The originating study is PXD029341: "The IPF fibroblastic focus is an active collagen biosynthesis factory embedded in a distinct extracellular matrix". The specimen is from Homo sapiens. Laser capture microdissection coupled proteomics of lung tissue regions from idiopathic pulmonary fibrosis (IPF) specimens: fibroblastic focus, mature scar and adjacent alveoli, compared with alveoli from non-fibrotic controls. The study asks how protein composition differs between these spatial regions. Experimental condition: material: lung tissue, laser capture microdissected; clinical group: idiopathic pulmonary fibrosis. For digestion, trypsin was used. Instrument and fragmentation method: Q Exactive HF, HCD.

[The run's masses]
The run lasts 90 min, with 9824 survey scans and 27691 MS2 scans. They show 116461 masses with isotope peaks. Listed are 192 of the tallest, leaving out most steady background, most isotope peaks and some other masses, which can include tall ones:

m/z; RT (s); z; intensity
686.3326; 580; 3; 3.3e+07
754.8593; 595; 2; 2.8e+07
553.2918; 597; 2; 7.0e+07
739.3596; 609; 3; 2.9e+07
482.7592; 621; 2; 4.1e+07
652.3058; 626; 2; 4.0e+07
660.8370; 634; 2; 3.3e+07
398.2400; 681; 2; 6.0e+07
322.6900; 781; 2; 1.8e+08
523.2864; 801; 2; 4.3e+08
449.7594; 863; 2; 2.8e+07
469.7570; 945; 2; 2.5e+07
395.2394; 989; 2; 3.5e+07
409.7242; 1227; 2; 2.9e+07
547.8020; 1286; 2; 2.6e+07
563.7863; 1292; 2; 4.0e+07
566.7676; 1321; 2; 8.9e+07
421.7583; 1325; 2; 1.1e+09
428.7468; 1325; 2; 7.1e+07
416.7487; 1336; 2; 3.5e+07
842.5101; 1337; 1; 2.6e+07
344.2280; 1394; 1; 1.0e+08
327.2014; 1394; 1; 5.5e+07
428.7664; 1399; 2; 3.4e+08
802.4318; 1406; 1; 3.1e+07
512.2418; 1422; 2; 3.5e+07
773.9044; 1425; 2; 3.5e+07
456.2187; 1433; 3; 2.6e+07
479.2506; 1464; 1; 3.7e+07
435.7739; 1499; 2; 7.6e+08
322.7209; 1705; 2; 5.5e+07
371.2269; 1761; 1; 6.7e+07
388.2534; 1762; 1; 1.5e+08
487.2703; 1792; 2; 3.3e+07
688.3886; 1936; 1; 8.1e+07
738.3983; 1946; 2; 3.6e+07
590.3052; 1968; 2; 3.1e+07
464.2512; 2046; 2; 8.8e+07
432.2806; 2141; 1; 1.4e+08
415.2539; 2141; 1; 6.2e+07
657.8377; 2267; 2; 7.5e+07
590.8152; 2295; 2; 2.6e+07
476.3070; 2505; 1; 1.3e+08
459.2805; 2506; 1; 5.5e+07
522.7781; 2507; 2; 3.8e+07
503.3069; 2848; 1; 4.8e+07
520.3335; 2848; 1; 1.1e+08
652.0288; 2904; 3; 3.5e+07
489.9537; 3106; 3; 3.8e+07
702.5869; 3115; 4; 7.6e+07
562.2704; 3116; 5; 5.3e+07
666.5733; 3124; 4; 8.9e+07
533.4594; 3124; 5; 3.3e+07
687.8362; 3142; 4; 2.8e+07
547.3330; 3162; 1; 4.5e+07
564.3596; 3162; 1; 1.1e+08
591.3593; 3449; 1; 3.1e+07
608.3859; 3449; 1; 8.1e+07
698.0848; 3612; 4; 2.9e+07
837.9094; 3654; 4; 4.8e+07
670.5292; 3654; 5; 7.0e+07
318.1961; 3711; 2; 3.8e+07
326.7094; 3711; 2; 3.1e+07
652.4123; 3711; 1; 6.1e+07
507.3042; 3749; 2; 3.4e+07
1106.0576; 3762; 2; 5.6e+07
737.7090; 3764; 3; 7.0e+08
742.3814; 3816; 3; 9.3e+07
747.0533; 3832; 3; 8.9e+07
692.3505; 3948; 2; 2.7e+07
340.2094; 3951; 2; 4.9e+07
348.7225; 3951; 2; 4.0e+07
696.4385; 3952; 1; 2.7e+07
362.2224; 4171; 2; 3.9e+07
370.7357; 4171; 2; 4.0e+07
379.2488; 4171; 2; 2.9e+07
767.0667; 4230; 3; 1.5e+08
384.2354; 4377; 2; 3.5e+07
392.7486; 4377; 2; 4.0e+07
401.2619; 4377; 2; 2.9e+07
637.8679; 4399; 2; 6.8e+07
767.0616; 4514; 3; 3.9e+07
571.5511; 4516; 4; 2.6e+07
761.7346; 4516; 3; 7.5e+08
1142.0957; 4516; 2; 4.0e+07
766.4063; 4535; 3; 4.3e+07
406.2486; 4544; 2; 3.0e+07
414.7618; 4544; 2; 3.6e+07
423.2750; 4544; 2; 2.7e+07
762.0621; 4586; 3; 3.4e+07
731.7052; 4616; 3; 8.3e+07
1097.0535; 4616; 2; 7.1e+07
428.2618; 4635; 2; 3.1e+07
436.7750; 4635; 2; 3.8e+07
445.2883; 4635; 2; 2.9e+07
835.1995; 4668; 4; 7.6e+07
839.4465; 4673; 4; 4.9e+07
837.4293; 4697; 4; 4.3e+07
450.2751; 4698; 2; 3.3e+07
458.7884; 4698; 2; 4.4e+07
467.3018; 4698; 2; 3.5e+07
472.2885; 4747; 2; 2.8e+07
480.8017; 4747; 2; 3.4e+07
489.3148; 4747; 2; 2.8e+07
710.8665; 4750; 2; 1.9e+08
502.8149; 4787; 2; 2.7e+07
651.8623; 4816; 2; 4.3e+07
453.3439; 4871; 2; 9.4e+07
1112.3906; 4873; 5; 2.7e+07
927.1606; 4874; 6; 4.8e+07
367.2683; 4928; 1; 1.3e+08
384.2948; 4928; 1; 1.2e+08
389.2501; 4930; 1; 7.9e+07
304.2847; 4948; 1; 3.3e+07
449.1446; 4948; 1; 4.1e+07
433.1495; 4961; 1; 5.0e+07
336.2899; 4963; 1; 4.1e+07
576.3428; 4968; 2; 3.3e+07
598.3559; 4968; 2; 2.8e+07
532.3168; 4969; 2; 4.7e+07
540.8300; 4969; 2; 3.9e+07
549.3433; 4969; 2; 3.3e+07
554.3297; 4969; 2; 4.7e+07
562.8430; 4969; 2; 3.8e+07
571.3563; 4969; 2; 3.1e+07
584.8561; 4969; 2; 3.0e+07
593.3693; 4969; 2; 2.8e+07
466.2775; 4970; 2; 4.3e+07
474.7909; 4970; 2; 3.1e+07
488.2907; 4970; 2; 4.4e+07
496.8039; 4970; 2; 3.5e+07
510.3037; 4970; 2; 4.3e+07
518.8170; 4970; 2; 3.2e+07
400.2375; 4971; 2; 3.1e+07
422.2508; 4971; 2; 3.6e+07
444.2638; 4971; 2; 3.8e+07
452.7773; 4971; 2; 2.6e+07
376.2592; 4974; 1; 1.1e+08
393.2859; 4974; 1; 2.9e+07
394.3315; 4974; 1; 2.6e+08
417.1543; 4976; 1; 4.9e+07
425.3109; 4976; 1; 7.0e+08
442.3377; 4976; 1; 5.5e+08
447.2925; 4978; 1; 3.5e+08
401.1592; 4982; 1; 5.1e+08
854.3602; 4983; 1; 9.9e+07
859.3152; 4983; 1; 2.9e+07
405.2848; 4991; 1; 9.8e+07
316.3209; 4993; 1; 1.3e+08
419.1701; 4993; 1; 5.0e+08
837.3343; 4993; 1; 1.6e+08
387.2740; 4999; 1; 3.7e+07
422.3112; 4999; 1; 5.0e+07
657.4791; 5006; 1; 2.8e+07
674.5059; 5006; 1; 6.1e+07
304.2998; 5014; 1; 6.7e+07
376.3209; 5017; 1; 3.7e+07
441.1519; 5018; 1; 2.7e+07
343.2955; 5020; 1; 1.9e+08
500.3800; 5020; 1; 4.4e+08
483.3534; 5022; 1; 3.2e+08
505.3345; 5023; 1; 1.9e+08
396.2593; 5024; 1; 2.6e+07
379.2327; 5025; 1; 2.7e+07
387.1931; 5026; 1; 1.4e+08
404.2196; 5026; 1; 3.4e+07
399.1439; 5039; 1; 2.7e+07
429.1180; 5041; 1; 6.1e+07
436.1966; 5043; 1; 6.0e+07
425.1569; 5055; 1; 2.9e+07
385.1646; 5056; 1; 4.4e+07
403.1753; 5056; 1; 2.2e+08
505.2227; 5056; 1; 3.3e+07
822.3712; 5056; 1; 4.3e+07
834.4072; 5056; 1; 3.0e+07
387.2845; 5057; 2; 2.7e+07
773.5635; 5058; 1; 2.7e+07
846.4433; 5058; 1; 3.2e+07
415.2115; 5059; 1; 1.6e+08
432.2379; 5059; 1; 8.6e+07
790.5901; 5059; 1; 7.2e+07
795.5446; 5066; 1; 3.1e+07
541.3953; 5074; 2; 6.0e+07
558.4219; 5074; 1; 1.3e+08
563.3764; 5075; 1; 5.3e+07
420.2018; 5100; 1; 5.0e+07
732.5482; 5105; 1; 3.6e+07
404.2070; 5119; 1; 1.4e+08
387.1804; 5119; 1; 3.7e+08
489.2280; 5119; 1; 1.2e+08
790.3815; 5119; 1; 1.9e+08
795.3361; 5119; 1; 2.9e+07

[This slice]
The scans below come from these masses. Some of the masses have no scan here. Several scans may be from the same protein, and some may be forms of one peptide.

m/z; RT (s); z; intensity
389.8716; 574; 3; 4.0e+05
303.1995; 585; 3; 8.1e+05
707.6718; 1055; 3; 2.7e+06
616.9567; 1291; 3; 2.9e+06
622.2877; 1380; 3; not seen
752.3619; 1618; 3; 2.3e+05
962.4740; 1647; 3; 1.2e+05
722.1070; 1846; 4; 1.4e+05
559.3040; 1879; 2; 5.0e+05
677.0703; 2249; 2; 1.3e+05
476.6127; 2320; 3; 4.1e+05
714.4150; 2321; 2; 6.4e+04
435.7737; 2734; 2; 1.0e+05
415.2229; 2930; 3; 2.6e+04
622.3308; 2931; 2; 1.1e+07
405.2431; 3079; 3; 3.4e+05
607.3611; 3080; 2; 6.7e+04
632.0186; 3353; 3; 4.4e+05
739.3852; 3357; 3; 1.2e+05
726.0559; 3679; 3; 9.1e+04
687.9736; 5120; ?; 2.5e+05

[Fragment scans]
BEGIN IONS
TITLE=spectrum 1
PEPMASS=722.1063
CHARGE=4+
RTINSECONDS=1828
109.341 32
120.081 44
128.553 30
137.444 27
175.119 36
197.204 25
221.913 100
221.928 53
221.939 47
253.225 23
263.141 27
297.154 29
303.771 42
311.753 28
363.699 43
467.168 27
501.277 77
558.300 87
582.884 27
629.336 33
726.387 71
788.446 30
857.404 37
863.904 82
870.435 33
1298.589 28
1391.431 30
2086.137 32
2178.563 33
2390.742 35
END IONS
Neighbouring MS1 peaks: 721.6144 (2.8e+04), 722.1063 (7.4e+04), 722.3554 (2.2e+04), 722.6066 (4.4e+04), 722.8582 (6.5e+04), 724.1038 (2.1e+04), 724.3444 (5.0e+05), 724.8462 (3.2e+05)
Peak labels:
| m/z | ion |
|---|---|
| 175.119 | y1 |
| 501.277 | y5 |
| 558.300 | y6 |
| 629.336 | y7 |
| 726.387 | y8 |
| 363.699 | y8++ |
| 870.435 | y10 |
| 863.904 | y19++ |
| 297.154 | PAGA internal |
Likeliest peptide: GLTGPIGPP(ox)GPAGAP(ox)GDKGESGP(ox)SGPAGPTGAR
Reliability: very weak

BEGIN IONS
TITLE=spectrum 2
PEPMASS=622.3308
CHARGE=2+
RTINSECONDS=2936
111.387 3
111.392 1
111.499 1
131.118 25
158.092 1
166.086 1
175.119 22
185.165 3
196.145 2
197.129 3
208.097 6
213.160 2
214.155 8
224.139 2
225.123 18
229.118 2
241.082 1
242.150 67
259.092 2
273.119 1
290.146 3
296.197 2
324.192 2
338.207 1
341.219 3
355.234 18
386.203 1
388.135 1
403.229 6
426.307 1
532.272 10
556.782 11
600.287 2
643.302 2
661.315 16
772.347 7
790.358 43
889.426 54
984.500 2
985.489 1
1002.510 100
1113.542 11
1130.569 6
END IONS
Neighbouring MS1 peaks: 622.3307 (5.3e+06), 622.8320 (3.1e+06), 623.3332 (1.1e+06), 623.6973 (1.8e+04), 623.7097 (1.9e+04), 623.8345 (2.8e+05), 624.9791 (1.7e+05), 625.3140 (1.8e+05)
Peak labels:
| m/z | ion |
|---|---|
| 175.119 | y1 |
| 290.146 | y2 |
| 403.229 | y3 |
| 532.272 | y4 |
| 661.315 | y5 |
| 790.358 | y6 |
| 889.426 | y7 |
| 1002.510 | y8 |
| 1130.569 | y9 |
| 242.150 | b2 |
| 355.234 | b3 |
| 158.092 | y1-NH3 |
| 273.119 | y2-NH3 |
| 386.203 | y3-NH3 |
| 643.302 | y5-H2O |
| 772.347 | y6-H2O |
| 984.500 | y8-H2O |
| 985.489 | y8-NH3 |
| 1113.542 | y9-NH3 |
| 556.782 | y9-H2O++ |
| 224.139 | b2-H2O |
| 225.123 | b2-NH3 |
| 338.207 | b3-NH3 |
| 214.155 | a2 |
| 185.165 | LV-CO internal |
| 213.160 | LV internal |
| 229.118 | VE internal |
| 241.082 | EE-H2O internal |
| 259.092 | EE internal |
| 341.219 | QLV internal |
| 388.135 | EEE internal |
Likeliest peptide: IQLVEEELDR
Reliability: very strong

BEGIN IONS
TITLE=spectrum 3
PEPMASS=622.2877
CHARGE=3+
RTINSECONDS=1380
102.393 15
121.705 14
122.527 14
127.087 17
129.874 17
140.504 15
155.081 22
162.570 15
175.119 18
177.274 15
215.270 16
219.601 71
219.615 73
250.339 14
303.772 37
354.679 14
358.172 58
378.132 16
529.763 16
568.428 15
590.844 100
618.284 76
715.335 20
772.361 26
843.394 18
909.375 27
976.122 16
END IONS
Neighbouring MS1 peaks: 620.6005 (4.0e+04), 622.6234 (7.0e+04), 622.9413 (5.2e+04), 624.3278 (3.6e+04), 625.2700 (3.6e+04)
Peak labels:
| m/z | ion |
|---|---|
| 175.119 | y1 |
| 618.284 | y6 |
| 715.335 | y7 |
| 358.172 | y7++ |
| 772.361 | y8 |
| 843.394 | y9 |
| 155.081 | b2 |
| 909.375 | b10 |
| 127.087 | a2 |
Likeliest peptide: GPP(ox)GP(ox)M(ox)GPP(ox)GLAGPP(ox)GESGR
Reliability: very weak
Runners-up: GPP(ox)GPM(ox)GP(ox)P(ox)GLAGPP(ox)GESGR (very weak); GPP(ox)GP(ox)MGP(ox)P(ox)GLAGPP(ox)GESGR (very weak)

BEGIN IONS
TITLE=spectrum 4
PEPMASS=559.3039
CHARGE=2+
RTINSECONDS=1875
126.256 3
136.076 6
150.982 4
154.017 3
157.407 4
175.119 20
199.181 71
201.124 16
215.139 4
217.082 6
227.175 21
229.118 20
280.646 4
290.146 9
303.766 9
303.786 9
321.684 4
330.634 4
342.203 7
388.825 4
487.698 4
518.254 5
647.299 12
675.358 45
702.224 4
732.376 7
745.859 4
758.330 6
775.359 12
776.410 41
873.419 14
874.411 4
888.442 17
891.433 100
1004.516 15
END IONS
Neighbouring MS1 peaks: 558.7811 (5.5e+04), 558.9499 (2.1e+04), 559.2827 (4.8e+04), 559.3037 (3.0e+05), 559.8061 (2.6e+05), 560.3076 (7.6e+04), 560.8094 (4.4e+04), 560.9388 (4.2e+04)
Peak labels:
| m/z | ion |
|---|---|
| 175.119 | y1 |
| 675.358 | y5 |
| 776.410 | y6 |
| 891.433 | y7 |
| 1004.516 | y8 |
| 227.175 | b2 |
| 342.203 | b3 |
| 873.419 | y7-H2O |
| 874.411 | y7-NH3 |
| 199.181 | a2 |
| 201.124 | ID-CO internal |
| 217.082 | DT internal |
| 229.118 | ID internal |
Likeliest peptide: IIDTPQFQR
Reliability: very strong

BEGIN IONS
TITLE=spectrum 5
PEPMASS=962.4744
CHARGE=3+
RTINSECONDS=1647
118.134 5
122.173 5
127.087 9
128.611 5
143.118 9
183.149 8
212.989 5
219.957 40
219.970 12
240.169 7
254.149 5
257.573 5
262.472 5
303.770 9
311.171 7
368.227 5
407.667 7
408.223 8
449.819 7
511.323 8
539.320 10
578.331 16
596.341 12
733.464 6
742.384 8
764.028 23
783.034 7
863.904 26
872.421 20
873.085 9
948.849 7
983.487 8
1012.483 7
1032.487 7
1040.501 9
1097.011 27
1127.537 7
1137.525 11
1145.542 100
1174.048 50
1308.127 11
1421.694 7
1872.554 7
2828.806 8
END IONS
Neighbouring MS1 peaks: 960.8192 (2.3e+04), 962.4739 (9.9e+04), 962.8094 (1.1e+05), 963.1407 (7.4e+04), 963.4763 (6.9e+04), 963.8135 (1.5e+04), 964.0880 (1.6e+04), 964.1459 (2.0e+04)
Peak labels:
| m/z | ion |
|---|---|
| 742.384 | y8 |
| 983.487 | y11 |
| 1040.501 | y12 |
| 1127.537 | y13 |
| 863.904 | y19++ |
| 1097.011 | y25++ |
| 1145.542 | y26++ |
| 1174.048 | y27++ |
| 539.320 | b6 |
| 596.341 | b7 |
| 254.149 | b3-H2O |
| 311.171 | b4-H2O |
| 408.223 | b5-H2O |
| 578.331 | b7-H2O |
| 143.118 | a2 |
| 511.323 | a6 |
Likeliest peptide: GLTGPIGPP(ox)GPAGAP(ox)GDKGESGPSGPAGP(ox)TGAR
Reliability: very weak
Runners-up: GLTGPIGPP(ox)GPAGAP(ox)GDKGESGPSGP(ox)AGPTGAR (very weak)

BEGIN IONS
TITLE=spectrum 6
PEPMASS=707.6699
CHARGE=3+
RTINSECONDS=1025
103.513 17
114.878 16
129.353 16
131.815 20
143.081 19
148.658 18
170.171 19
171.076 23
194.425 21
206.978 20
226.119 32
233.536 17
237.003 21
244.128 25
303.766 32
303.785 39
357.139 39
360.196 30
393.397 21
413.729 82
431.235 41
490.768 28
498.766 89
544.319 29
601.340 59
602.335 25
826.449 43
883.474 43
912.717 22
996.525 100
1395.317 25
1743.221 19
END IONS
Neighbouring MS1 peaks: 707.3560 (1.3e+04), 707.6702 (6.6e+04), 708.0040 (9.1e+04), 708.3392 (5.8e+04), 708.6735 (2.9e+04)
Peak labels:
| m/z | ion |
|---|---|
| 360.196 | y3 |
| 431.235 | y4 |
| 544.319 | y5 |
| 601.340 | y6 |
| 826.449 | y8 |
| 413.729 | y8++ |
| 883.474 | y9 |
| 996.525 | y10 |
| 498.766 | y10++ |
| 143.081 | P(ox)G-CO internal |
| 171.076 | P(ox)G internal |
| 226.119 | PQ internal |
| 357.139 | P(ox)GAD internal |
Likeliest peptide: GSP(ox)GADGPAGAP(ox)GTP(ox)GPQGIAGQR
Reliability: very weak

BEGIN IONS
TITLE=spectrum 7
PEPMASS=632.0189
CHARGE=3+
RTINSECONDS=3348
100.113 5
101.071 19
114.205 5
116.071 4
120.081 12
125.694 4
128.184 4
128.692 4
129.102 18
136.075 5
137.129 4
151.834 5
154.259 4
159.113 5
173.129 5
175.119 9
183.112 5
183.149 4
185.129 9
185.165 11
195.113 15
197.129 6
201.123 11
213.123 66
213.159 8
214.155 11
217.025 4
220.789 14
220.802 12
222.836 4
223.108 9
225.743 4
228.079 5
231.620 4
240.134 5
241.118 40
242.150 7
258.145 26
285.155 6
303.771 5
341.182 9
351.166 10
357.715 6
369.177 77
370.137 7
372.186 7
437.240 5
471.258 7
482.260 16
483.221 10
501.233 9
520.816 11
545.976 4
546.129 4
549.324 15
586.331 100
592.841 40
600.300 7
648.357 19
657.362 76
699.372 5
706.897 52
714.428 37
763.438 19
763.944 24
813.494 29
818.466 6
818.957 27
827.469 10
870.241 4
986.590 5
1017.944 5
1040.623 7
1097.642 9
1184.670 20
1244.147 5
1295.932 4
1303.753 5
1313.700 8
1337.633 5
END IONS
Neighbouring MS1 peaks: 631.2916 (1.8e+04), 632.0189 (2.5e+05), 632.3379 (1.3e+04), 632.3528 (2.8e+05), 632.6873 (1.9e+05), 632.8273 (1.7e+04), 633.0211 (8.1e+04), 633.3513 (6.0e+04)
Peak labels:
| m/z | ion |
|---|---|
| 175.119 | y1 |
| 813.494 | y7 |
| 1097.642 | y10 |
| 549.324 | y10++ |
| 1184.670 | y11 |
| 592.841 | y11++ |
| 763.438 | y14++ |
| 101.071 | imm(Q) |
| 120.081 | imm(F) |
| 136.075 | imm(Y) |
| 763.944 | y14++ iso1 |
Likeliest peptide: YFGDIISVGQRLLQGAR isolated at M+1
Reliability: very weak

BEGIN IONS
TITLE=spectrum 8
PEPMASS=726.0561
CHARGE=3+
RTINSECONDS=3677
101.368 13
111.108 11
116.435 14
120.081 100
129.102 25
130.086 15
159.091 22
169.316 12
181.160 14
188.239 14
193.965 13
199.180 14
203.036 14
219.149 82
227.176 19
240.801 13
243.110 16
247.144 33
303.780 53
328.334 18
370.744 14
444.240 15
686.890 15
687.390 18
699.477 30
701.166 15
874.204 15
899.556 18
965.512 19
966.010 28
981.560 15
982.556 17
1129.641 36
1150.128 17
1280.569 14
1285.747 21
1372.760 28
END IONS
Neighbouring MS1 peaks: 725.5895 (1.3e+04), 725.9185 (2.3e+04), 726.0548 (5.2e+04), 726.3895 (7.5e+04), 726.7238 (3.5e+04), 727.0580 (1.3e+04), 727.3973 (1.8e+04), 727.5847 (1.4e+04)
Peak labels:
| m/z | ion |
|---|---|
| 699.477 | y6 |
| 899.556 | y8 |
| 1129.641 | y10 |
| 1285.747 | y12 |
| 1372.760 | y13 |
| 686.890 | y13++ |
| 965.512 | y19++ |
| 247.144 | b2 |
| 129.102 | y1-H2O |
| 130.086 | y1-NH3 |
| 219.149 | a2 |
| 243.110 | NGA internal |
| 120.081 | imm(F) |
| 687.390 | y13++ iso1 |
| 966.010 | y19++ iso1 |
Likeliest peptide: VFSNGADLSGVTEEAPLK(me)LSK
Reliability: very weak

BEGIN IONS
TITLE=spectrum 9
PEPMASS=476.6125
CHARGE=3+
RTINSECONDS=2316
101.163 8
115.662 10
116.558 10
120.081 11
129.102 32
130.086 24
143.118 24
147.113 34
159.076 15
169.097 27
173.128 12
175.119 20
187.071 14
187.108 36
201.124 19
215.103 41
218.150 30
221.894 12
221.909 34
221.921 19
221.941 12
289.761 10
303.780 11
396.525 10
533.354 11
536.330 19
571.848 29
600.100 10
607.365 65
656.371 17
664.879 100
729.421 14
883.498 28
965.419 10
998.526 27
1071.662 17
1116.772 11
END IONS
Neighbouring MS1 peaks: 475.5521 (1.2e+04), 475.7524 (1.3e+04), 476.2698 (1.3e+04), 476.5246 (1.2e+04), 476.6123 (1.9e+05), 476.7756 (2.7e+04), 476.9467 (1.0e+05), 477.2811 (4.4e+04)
Peak labels:
| m/z | ion |
|---|---|
| 147.113 | y1 |
| 218.150 | y2 |
| 729.421 | y7 |
| 536.330 | y10++ |
| 571.848 | y11++ |
| 607.365 | y12++ |
| 664.879 | y13++ |
| 215.103 | b2 |
| 129.102 | y1-H2O |
| 130.086 | y1-NH3 |
| 201.124 | y2-NH3 |
| 656.371 | y13-NH3++ |
| 187.108 | a2 |
| 159.076 | AS internal |
| 187.071 | DA internal |
Likeliest peptide: VDAASLK(me)GLNNLAK
Reliability: strong

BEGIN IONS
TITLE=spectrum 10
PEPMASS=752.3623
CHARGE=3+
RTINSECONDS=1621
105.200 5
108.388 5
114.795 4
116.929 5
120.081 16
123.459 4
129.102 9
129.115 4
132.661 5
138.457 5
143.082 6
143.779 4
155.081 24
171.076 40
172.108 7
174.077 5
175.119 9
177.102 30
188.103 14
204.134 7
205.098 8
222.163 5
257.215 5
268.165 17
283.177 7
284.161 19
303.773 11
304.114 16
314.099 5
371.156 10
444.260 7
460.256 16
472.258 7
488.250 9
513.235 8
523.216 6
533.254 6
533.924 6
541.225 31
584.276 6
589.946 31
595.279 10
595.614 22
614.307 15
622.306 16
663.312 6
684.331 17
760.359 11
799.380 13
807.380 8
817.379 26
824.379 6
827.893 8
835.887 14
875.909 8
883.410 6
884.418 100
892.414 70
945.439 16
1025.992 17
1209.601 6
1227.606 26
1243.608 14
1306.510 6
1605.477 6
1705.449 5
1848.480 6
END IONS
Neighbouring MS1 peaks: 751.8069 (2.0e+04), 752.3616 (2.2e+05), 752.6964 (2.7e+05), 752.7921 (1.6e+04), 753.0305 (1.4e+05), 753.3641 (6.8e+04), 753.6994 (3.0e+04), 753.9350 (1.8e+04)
Peak labels:
| m/z | ion |
|---|---|
| 175.119 | y1 |
| 663.312 | y7 |
| 760.359 | y8 |
| 817.379 | y9 |
| 945.439 | y10 |
| 1227.606 | y13 |
| 614.307 | y13++ |
| 799.380 | y17++ |
| 827.893 | y18++ |
| 884.418 | y19++ |
| 1025.992 | y22++ |
| 684.331 | y22+++ |
| 205.098 | b2 |
| 488.250 | b5 |
| 1209.601 | y13-H2O |
| 875.909 | y19-NH3++ |
| 177.102 | a2 |
| 460.256 | a5 |
| 283.177 | PGK internal |
| 284.161 | P(ox)GL internal |
| 371.156 | PSGE internal |
| 541.225 | P(ox)GPSGE internal |
| 120.081 | imm(F) |
Likeliest peptide: GFP(ox)GLP(ox)GPSGEPGKQGPSGASGER
Reliability: very weak
Runners-up: GFP(ox)GLPGPSGEP(ox)GKQGPSGASGER (very weak)

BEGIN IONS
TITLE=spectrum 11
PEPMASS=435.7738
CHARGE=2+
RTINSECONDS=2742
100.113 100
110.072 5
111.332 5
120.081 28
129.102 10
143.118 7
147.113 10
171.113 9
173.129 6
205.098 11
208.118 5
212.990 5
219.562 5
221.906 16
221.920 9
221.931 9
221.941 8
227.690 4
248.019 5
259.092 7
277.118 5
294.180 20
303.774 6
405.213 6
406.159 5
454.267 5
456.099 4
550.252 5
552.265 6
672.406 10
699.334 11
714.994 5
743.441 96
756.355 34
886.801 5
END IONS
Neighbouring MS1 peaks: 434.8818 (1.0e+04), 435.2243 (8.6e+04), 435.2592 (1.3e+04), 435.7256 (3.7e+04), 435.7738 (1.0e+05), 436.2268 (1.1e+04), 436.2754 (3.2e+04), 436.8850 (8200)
Peak labels: -
Likeliest peptide: unidentified

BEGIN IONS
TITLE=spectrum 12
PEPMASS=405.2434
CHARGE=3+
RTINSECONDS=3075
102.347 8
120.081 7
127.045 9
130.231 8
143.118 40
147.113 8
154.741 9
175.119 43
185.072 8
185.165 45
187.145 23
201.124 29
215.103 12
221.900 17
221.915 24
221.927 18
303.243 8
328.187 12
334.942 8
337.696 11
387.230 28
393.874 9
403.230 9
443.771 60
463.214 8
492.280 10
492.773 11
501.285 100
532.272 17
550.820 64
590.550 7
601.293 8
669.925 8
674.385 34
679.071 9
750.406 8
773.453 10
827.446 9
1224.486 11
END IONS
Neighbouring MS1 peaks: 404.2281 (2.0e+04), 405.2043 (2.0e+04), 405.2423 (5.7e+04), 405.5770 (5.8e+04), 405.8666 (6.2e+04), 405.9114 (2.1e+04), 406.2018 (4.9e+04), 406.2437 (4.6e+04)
Peak labels:
| m/z | ion |
|---|---|
| 175.119 | y1 |
| 403.230 | y3 |
| 532.272 | y4 |
| 674.385 | y5 |
| 337.696 | y5++ |
| 773.453 | y6 |
| 387.230 | y6++ |
| 443.771 | y7++ |
| 501.285 | y8++ |
| 550.820 | y9++ |
| 328.187 | b3 |
| 492.280 | y8-H2O++ |
| 492.773 | y8-NH3++ |
| 185.165 | a2 |
| 215.103 | VD internal |
Likeliest peptide: IVDLVK(me)ELDR
Reliability: strong

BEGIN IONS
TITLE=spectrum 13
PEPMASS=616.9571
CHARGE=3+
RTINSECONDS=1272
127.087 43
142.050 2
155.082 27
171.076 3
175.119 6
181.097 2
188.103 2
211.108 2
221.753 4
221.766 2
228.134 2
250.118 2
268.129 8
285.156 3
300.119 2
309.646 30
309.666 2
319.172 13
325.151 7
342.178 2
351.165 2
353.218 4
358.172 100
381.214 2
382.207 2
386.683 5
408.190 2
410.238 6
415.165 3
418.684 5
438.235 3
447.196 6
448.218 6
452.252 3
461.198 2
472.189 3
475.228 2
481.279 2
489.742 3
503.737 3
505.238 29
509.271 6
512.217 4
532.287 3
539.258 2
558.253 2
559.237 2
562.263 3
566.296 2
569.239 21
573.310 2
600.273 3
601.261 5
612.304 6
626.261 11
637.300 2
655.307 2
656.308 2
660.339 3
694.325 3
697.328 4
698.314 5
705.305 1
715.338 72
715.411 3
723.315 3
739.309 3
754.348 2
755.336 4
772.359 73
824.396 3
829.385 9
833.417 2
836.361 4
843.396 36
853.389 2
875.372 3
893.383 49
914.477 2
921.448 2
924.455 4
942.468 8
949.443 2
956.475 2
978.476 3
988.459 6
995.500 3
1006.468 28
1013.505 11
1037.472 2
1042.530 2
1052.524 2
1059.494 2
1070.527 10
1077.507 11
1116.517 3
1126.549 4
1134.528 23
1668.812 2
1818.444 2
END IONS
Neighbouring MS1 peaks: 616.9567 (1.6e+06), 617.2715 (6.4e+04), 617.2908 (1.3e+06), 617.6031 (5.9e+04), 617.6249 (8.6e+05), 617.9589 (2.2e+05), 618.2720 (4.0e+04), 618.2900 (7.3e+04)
Peak labels:
| m/z | ion |
|---|---|
| 175.119 | y1 |
| 319.172 | y3 |
| 448.218 | y4 |
| 505.238 | y5 |
| 309.646 | y6++ |
| 715.338 | y7 |
| 358.172 | y7++ |
| 772.359 | y8 |
| 386.683 | y8++ |
| 843.396 | y9 |
| 956.475 | y10 |
| 1013.505 | y11 |
| 1126.549 | y12 |
| 612.304 | y13++ |
| 155.082 | b2 |
| 268.129 | b3 |
| 325.151 | b4 |
| 569.239 | b6 |
| 626.261 | b7 |
| 723.315 | b8 |
| 836.361 | b9 |
| 893.383 | b10 |
| 1006.468 | b11 |
| 1077.507 | b12 |
| 1134.528 | b13 |
| 600.273 | y6-H2O |
| 601.261 | y6-NH3 |
| 697.328 | y7-H2O |
| 698.314 | y7-NH3 |
| 754.348 | y8-H2O |
| 755.336 | y8-NH3 |
| 995.500 | y11-H2O |
| 250.118 | b3-H2O |
| 562.263 | b7-CH4SO |
| 705.305 | b8-H2O |
| 829.385 | b10-CH4SO |
| 875.372 | b10-H2O |
| 942.468 | b11-CH4SO |
| 988.459 | b11-H2O |
| 1059.494 | b12-H2O |
| 1070.527 | b13-CH4SO |
| 1116.517 | b13-H2O |
| 127.087 | a2 |
| 978.476 | a11 |
| 171.076 | P(ox)G internal |
| 211.108 | PP(ox) internal |
| 300.119 | P(ox)GE internal |
| 381.214 | PP(ox)GL internal |
| 415.165 | P(ox)GPM(ox) internal |
| 452.252 | PP(ox)GLA internal |
| 472.189 | P(ox)GPM(ox)G internal |
| 509.271 | PP(ox)GLAG internal |
| 512.217 | PP(ox)GPM(ox) internal |
Likeliest peptide: GPP(ox)GPM(ox)GPP(ox)GLAGPP(ox)GESGR
Reliability: weak
Runners-up: GPP(ox)GP(ox)MGPP(ox)GLAGPP(ox)GESGR (very weak)

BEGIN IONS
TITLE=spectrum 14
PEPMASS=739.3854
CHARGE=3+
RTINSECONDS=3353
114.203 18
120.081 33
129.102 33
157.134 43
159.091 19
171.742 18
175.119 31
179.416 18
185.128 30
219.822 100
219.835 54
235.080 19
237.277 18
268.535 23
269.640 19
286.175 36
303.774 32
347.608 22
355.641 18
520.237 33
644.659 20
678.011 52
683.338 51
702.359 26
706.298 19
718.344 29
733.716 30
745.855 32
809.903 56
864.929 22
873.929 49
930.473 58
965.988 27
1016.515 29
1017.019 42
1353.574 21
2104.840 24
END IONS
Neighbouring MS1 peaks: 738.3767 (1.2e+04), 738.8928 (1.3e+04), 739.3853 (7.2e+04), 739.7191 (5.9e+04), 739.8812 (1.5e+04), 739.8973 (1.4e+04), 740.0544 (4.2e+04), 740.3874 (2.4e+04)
Peak labels: -
Likeliest peptide: unidentified

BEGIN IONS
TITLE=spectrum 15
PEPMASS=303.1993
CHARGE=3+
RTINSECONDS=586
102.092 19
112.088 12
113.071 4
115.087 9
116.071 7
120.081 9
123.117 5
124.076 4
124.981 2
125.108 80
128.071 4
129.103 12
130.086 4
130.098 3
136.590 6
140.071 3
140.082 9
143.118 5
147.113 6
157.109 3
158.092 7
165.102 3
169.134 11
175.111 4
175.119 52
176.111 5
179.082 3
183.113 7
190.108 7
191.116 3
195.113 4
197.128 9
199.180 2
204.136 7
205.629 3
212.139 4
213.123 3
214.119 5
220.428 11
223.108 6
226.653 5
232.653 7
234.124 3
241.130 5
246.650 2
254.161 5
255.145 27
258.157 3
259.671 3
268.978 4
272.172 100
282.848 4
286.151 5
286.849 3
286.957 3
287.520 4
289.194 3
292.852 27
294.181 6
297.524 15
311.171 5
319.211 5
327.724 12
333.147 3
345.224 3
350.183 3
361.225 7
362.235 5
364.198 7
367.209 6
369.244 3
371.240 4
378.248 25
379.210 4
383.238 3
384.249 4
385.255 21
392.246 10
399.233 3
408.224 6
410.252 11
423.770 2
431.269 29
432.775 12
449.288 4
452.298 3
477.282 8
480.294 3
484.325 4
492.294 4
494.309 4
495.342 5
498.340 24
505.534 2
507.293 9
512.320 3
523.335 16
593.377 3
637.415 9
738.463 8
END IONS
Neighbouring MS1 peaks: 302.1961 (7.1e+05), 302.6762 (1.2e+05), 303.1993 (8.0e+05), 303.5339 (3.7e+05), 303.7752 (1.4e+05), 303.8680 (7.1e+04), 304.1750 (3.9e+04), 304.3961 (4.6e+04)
Peak labels:
| m/z | ion |
|---|---|
| 175.119 | y1 |
| 272.172 | y2 |
| 136.590 | y2++ |
| 165.102 | y3++ |
| 254.161 | b2 |
| 157.109 | y1-H2O |
| 158.092 | y1-NH3 |
| 255.145 | y2-NH3 |
| 449.288 | b4-NH3 |
| 297.524 | precursor-NH3+++ |
| 112.088 | imm(R-NH3) |
Likeliest peptide: RPVLLGPR
Reliability: weak

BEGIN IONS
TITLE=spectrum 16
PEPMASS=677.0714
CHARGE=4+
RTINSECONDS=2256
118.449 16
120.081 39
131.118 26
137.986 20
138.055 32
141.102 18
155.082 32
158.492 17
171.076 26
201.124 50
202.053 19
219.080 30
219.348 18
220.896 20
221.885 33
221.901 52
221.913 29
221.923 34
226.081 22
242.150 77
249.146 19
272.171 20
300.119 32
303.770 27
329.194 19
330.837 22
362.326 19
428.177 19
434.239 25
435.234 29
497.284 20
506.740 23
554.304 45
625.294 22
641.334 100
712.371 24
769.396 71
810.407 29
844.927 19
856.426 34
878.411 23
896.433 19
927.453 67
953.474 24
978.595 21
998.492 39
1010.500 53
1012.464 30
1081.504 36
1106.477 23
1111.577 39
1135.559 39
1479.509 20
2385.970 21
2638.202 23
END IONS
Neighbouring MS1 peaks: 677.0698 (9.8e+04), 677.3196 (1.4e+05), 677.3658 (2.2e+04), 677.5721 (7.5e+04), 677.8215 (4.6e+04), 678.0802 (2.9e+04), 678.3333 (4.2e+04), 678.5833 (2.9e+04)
Peak labels:
| m/z | ion |
|---|---|
| 272.171 | y2 |
| 329.194 | y3 |
| 497.284 | y5 |
| 249.146 | y5++ |
| 554.304 | y6 |
| 641.334 | y7 |
| 712.371 | y8 |
| 769.396 | y9 |
| 856.426 | y10 |
| 953.474 | y11 |
| 1010.500 | y12 |
| 625.294 | y14-H2O++ |
| 300.119 | P(ox)GE internal |
| 428.177 | P(ox)GEQ internal |
| 120.081 | imm(F) |
Likeliest peptide: GFSGLQGPP(ox)GPP(ox)GSP(ox)GEQGPSGASGPAGPR
Reliability: very weak

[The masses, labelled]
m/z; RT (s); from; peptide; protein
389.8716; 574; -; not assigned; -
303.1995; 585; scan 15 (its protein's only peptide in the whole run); RPVLLGPR (only a guess); RHPN1, if the peptide is right (rests on one peptide)
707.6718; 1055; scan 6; GSP(ox)GADGPAGAP(ox)GTP(ox)GPQGIAGQR (only a guess); COL1A1, if the peptide is right
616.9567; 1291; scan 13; GPP(ox)GPM(ox)GPP(ox)GLAGPP(ox)GESGR (uncertain); COL1A1, if the peptide is right
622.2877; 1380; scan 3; GPP(ox)GP(ox)M(ox)GPP(ox)GLAGPP(ox)GESGR (only a guess); COL1A1, if the peptide is right
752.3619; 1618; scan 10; GFP(ox)GLP(ox)GPSGEPGKQGPSGASGER (only a guess); COL1A1, if the peptide is right
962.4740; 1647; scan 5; GLTGPIGPP(ox)GPAGAP(ox)GDKGESGPSGPAGP(ox)TGAR (only a guess); COL1A1, if the peptide is right
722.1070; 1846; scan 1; GLTGPIGPP(ox)GPAGAP(ox)GDKGESGP(ox)SGPAGPTGAR (only a guess); COL1A1, if the peptide is right
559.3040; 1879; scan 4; IIDTPQFQR; SAMHD1
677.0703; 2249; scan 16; GFSGLQGPP(ox)GPP(ox)GSP(ox)GEQGPSGASGPAGPR (only a guess); COL1A1, if the peptide is right
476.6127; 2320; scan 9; VDAASLK(me)GLNNLAK; DCN
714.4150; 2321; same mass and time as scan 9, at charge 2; VDAASLK(me)GLNNLAK; DCN
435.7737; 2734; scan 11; not assigned; -
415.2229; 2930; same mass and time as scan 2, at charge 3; IQLVEEELDR; TPM4 (or a close relative)
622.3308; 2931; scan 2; IQLVEEELDR; TPM4 (or a close relative)
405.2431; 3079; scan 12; IVDLVK(me)ELDR; SERPINA1
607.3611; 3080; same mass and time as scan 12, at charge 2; IVDLVK(me)ELDR; SERPINA1
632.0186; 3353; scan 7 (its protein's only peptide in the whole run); YFGDIISVGQRLLQGAR isolated at M+1 (only a guess); ISOC1, if the peptide is right (rests on one peptide)
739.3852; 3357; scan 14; not assigned; -
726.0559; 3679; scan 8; VFSNGADLSGVTEEAPLK(me)LSK (only a guess); SERPINA1, if the peptide is right
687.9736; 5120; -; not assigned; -